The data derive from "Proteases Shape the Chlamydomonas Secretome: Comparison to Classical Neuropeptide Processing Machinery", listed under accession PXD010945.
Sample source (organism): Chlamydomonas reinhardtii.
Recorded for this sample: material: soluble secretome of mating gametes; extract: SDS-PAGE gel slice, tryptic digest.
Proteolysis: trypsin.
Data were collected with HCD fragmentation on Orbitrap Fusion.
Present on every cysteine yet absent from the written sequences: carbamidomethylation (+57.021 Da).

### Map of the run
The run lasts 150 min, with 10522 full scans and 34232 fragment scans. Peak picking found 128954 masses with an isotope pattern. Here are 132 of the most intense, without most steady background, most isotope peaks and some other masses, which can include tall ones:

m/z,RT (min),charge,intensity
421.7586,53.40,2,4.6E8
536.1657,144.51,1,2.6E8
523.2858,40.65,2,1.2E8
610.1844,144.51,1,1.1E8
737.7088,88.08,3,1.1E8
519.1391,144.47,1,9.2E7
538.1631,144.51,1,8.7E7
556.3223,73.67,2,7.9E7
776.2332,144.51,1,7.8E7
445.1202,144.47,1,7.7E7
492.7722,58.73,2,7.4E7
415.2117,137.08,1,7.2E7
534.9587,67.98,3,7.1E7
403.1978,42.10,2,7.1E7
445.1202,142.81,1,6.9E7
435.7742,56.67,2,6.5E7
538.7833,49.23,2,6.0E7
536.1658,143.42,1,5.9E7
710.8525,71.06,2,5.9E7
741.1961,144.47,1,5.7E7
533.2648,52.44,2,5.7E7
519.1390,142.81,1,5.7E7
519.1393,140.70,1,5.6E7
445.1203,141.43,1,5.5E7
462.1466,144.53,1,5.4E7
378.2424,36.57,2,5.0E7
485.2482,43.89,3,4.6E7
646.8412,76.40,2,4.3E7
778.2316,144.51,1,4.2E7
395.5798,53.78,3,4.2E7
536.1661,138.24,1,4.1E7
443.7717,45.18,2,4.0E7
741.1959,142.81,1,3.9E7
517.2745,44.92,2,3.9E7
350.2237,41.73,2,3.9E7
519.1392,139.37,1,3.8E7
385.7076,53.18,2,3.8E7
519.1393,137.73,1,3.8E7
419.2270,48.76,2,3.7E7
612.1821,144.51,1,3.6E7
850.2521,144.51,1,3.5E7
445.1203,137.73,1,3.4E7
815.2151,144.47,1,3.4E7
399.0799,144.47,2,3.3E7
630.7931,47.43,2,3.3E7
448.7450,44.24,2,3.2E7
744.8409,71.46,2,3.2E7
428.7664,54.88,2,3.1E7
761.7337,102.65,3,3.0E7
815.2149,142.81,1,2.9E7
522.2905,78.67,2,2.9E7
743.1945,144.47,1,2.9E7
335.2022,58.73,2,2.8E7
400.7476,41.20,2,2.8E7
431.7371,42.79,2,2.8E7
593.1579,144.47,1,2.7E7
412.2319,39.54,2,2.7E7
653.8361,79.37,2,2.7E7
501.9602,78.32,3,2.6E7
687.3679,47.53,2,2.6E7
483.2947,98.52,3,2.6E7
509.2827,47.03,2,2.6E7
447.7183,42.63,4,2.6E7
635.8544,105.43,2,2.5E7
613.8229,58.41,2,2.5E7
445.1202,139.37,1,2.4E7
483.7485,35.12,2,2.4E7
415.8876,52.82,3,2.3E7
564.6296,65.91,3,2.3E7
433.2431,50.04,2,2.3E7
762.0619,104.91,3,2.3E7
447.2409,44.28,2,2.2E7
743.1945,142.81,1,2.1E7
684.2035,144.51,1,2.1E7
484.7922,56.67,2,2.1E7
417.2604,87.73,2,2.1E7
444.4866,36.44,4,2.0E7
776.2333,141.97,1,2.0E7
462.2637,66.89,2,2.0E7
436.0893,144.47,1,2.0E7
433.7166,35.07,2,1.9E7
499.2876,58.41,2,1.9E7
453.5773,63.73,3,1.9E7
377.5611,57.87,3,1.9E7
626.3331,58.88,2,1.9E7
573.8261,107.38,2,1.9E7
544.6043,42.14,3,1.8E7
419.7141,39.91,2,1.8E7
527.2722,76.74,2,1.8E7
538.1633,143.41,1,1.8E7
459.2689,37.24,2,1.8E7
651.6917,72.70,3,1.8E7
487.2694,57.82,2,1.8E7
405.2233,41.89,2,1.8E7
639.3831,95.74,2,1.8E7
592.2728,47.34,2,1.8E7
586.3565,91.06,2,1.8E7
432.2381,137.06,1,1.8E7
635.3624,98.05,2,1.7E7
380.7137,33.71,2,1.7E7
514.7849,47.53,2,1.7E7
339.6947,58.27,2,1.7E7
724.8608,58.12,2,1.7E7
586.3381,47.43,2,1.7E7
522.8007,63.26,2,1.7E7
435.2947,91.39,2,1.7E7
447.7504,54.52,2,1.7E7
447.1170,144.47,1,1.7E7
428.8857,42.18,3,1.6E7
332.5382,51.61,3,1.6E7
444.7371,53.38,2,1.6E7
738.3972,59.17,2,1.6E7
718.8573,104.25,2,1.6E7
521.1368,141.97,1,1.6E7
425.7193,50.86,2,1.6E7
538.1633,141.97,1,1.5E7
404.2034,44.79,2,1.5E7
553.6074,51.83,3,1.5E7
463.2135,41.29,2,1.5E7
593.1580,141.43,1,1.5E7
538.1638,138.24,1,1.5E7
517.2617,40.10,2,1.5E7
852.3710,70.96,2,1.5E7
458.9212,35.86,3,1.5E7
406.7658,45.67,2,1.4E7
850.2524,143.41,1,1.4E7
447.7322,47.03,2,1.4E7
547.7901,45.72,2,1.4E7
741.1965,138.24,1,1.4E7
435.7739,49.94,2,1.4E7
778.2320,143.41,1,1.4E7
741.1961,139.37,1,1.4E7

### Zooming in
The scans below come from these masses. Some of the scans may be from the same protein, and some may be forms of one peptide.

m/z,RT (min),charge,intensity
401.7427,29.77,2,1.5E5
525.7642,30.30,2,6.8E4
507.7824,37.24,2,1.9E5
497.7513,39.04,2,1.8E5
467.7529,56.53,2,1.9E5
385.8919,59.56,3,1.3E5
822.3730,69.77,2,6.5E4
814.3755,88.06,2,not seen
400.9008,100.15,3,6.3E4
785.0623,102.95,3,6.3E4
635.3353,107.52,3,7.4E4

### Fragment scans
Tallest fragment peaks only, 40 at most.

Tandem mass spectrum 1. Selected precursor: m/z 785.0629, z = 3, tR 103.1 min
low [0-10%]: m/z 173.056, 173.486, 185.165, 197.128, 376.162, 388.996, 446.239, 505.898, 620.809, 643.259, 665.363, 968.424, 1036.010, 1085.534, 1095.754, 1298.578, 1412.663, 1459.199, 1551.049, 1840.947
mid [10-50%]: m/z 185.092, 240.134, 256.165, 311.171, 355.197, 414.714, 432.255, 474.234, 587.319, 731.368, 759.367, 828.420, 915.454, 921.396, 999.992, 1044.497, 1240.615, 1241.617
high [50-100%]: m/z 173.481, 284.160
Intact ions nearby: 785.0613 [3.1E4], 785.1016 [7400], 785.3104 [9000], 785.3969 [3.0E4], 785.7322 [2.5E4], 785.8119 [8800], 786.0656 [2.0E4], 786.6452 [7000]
Assigned peaks: y4 432.255, y7 +PSD 731.368, y8^2+ +P 414.714, y9 +S 915.454, y10 +E 1044.497, y12 +PV 1240.615, y12^2+ 620.809, y14 +GD 1412.663, y20^2+ 999.992, b2 +(+42.01)-AA 185.092, b3 +V 284.160, b4 +A 355.197, b8 665.363, b9 +Y 828.420, a3 256.165, internal-GD 173.056, internal-PV 197.128, internal-APA 240.134, internal-APAA 311.171, internal-PAAAY 474.234, internal-PAAAYL 587.319, y12 isotope 1241.617
ID: (+42.01)-AAVAPAAAYLGDPVESPPSDGISR
Estimated confidence: firm
Could also be: none found

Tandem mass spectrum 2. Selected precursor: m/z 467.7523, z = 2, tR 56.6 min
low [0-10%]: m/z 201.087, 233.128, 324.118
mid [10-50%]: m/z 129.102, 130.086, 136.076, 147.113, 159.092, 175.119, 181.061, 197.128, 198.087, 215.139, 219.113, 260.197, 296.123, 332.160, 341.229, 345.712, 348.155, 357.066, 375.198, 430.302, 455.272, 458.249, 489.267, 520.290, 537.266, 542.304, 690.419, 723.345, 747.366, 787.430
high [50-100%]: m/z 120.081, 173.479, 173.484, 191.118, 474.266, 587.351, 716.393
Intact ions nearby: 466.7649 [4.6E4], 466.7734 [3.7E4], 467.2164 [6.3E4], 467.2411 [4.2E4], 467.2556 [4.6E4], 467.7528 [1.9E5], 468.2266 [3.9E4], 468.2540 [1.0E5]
Assigned peaks: y1 +R 175.119, y3 +AE 375.198, y4 +V 474.266, y5 +L 587.351, y6 +E 716.393, y7 +A 787.430, b2 +FA 219.113, b3 +E 348.155, a2 191.118, internal-AE 201.087, immonium F 120.081
ID: FAELVAER
Estimated confidence: firm
Could also be: none found

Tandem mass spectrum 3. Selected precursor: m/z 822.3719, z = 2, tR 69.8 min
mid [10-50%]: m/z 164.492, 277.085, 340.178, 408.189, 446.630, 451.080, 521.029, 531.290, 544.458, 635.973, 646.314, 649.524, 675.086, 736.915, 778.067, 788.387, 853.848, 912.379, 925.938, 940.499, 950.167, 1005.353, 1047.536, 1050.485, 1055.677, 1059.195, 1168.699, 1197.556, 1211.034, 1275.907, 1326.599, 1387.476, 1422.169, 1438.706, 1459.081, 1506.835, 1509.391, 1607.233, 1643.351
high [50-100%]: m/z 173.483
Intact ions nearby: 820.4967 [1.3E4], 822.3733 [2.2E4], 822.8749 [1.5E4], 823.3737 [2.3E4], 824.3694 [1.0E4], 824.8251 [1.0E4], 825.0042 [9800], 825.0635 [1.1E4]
Assigned peaks: y5 531.290, y6 +D 646.314, y8 +AA 788.387, y10 +FD 1050.485, y11 +F 1197.556, y12 +E 1326.599
ID: VAM(+15.99)EFFDAADAQANK
Estimated confidence: good
Could also be: none found

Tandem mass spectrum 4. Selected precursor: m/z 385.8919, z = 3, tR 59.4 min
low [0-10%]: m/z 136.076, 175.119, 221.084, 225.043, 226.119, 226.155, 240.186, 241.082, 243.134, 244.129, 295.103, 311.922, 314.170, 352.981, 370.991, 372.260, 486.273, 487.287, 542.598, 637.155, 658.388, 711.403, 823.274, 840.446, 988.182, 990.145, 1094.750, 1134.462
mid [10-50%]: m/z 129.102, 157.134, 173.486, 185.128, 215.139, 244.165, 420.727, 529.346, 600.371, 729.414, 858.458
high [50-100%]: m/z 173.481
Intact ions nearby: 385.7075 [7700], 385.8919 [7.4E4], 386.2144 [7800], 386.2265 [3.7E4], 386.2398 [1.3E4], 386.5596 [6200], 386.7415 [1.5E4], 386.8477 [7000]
Assigned peaks: y2 +PK 244.165, y3 +K 372.260, y4 +D 487.287, y5 +L 600.371, y6 +E 729.414, y7 +E 858.458, y8^2+ +L 486.273, b2 +LA 185.128, y1-H2O 129.102, y2-H2O 226.155, y6-H2O 711.403, y7-H2O 840.446, y7-H2O^2+ 420.727, a2 157.134, internal-ALE 314.170
ID: LALEELDKPK
Estimated confidence: firm
Could also be: none found

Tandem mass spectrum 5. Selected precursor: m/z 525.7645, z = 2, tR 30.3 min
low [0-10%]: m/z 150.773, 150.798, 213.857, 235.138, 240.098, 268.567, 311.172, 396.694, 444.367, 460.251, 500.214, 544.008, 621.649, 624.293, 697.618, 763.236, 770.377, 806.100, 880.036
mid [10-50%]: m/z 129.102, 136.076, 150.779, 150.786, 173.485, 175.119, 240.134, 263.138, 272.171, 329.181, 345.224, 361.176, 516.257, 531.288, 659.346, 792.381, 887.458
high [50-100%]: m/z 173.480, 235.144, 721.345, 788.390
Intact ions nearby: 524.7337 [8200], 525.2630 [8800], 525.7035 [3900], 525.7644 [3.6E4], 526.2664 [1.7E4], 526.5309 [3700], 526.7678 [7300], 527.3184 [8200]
Assigned peaks: y1 +R 175.119, y3 +VA 345.224, y4 +D 460.251, y5 +A 531.288, y6 +Q 659.346, y7 +E 788.390, y8 +V 887.458, b2 +YV 263.138, y7-H2O 770.377, a2 235.144, immonium Y 136.076
ID: YVEQADVAR
Estimated confidence: firm
Could also be: none found
Further peaks fit a co-eluting peptide: EKAPAAFCR (2+), giving b3 329.181, y5 624.293, y6 721.345, y7 792.381

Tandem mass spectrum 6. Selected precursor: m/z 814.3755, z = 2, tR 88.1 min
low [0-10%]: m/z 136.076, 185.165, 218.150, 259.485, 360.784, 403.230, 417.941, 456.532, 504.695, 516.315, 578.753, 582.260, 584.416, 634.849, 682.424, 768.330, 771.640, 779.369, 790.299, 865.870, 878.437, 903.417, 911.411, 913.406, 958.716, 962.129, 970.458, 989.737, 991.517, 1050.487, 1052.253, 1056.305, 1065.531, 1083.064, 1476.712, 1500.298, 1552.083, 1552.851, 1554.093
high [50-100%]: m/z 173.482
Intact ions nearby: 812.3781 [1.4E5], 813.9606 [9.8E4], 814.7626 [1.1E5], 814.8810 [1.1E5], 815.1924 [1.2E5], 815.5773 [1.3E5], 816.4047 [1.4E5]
Assigned peaks: y9 903.417, y10 +F 1050.487, b8 911.411
ID: VAMEFFDAADAQANK
Estimated confidence: tentative
Could also be: none found

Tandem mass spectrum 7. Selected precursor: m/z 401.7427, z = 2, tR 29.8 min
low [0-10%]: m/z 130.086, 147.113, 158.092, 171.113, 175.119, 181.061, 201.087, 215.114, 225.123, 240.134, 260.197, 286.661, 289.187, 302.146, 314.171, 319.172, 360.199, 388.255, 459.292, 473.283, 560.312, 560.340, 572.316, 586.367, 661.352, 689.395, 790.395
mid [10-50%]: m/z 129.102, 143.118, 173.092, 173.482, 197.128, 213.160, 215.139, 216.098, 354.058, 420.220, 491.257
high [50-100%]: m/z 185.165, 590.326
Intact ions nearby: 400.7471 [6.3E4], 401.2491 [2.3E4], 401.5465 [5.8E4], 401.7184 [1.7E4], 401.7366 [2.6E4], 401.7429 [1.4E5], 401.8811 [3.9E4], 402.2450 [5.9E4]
Assigned peaks: y1 +R 175.119, y3 +SG 319.172, y4 +T 420.220, y5 +A 491.257, y6 +V 590.326, y7 +V 689.395, b2 +LV 213.160, y1-NH3 158.092, y2-NH3 215.114, y3-NH3 302.146, y6-H2O 572.316, y6-H2O^2+ 286.661, a2 185.165, internal-VA-CO 143.118, internal-VA 171.113, internal-AT 173.092
ID: LVVATSGR
Estimated confidence: firm
Could also be: none found

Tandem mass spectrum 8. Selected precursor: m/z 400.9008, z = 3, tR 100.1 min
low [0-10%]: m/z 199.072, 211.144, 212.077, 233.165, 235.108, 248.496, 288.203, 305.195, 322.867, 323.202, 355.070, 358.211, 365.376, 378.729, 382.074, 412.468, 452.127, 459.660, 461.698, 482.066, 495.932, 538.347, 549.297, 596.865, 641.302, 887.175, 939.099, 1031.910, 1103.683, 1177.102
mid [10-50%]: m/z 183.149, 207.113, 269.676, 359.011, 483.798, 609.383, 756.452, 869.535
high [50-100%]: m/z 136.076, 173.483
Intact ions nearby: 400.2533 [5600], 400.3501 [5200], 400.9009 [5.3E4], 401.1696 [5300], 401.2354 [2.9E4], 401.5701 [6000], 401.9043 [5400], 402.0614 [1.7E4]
Assigned peaks: y2 +LR 288.203, y4 +HL 538.347, y4^2+ 269.676, y5 +A 609.383, y5^2+ 305.195, y6 +F 756.452, y6^2+ 378.729, y7 +L 869.535, y8^2+ +P 483.798, y8^3+ 322.867, b2 +YA 235.108, a2 207.113, internal-PL-CO 183.149, internal-PL 211.144, internal-PLF 358.211, immonium Y 136.076, y8^3+ isotope 323.202
ID: YAPLFAHLLR
Estimated confidence: firm
Could also be: none found

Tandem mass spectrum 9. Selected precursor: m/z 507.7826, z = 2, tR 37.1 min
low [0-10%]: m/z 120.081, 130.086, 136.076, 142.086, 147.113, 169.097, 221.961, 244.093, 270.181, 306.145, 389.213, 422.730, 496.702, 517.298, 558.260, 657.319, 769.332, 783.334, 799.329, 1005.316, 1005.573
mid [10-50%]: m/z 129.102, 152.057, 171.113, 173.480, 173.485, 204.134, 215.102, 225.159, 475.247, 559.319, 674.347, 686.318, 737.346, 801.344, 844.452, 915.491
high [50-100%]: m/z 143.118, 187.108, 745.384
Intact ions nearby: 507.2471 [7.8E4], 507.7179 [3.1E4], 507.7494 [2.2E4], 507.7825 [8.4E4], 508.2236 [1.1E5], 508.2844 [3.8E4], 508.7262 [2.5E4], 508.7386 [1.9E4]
Assigned peaks: y1 +K 147.113, y4 +GNA 389.213, y6 +GL 559.319, y7 +N(+0.98) 674.347, y8 +A 745.384, y9 +V 844.452, y9^2+ 422.730, y10 +A 915.491, b2 +VA 171.113, b3 +V 270.181, y1-H2O 129.102, y1-NH3 130.086, y7-NH3 657.319, a2 143.118, internal-AN(+0.98)G 244.093
ID: VAVAN(+0.98)GLGNAK
Estimated confidence: firm
Could also be: none found

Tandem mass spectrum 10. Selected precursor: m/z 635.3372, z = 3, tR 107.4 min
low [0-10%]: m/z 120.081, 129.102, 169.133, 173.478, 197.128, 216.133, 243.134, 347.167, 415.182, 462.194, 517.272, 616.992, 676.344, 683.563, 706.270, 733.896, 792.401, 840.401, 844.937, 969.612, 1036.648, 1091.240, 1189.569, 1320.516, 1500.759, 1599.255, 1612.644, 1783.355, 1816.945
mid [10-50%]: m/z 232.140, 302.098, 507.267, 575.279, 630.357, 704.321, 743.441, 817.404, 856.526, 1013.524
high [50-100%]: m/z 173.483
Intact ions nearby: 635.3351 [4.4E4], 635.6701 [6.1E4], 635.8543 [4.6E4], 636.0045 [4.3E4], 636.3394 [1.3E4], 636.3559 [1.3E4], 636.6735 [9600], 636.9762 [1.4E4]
Assigned peaks: y2 +GR 232.140, y3 +D 347.167, y4 +D 462.194, y5 +L 575.279, y6 +E 704.321, y7 +L 817.404, y9 +PV 1013.524, y9^2+ 507.267, y15^2+ 844.937, y16 +K 1816.945, b2 +SK 216.133, b7 792.401, immonium F 120.081
ID: SKFPFGQVPVLELDDGR
Estimated confidence: firm
Could also be: none found

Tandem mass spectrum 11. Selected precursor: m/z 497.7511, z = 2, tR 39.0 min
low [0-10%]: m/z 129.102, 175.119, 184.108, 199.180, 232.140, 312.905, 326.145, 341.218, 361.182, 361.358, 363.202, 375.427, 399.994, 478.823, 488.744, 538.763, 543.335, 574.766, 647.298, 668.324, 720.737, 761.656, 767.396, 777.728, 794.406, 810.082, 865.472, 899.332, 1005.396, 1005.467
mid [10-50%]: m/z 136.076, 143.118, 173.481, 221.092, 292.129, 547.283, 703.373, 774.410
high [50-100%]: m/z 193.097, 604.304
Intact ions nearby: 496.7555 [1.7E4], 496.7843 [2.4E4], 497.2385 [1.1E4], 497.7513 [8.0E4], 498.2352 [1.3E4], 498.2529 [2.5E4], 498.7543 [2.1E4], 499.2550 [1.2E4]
Assigned peaks: y1 +R 175.119, y2 +G 232.140, y3 +E 361.182, y5 +SV 547.283, y6 +G 604.304, y7 +V 703.373, y8 +A 774.410, b2 +GY 221.092, b3 +A 292.129, a2 193.097, p-H2O^2+ 488.744, immonium Y 136.076
ID: GYAVGSVEGR
Estimated confidence: firm
Could also be: none found

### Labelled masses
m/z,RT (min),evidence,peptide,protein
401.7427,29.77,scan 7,LVVATSGR,Uncharacterized protein (A0A2K3DTR4)
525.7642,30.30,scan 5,YVEQADVAR,Translation initiation factor eIF2B subunit epsilon (A0A2K3D371)
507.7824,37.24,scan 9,VAVAN(+0.98)GLGNAK,hydA2
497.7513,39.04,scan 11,GYAVGSVEGR,Uncharacterized protein (A0A2K3DTR4)
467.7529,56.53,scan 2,FAELVAER,hydA2
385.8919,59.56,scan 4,LALEELDKPK,hydA2
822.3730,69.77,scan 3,VAM(+15.99)EFFDAADAQANK,Uncharacterized protein (A0A2K3DTR4)
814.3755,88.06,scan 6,VAMEFFDAADAQANK (uncertain),"Uncharacterized protein (A0A2K3DTR4), if the peptide is right"
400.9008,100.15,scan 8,YAPLFAHLLR,Translation initiation factor eIF2B subunit epsilon (A0A2K3D371)
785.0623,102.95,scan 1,(+42.01)-AAVAPAAAYLGDPVESPPSDGISR,Uncharacterized protein (A0A2K3DTR4)
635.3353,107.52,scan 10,SKFPFGQVPVLELDDGR,Uncharacterized protein (A8JBA7)

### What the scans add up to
- Scans 1, 3, 7 and 11: 4 peptides of Uncharacterized protein (CHLRE_04g215750v5, A0A2K3DTR4). These scans cover residues 2-25, 158-165 and 207-231 of its 342 residues. Scan 6 may belong here too.
- Scans 2, 4 and 9: 3 peptides of Fe-only hydrogenase (hydA2, Q8VZZ0). These scans cover residues 74-83, 344-351 and 397-407 of its 505 residues.
- Scans 5 and 8: 2 peptides of Translation initiation factor eIF2B subunit epsilon (CHLRE_12g502200v5, A0A2K3D371). These scans cover residues 759-768 and 798-806 of its 828 residues.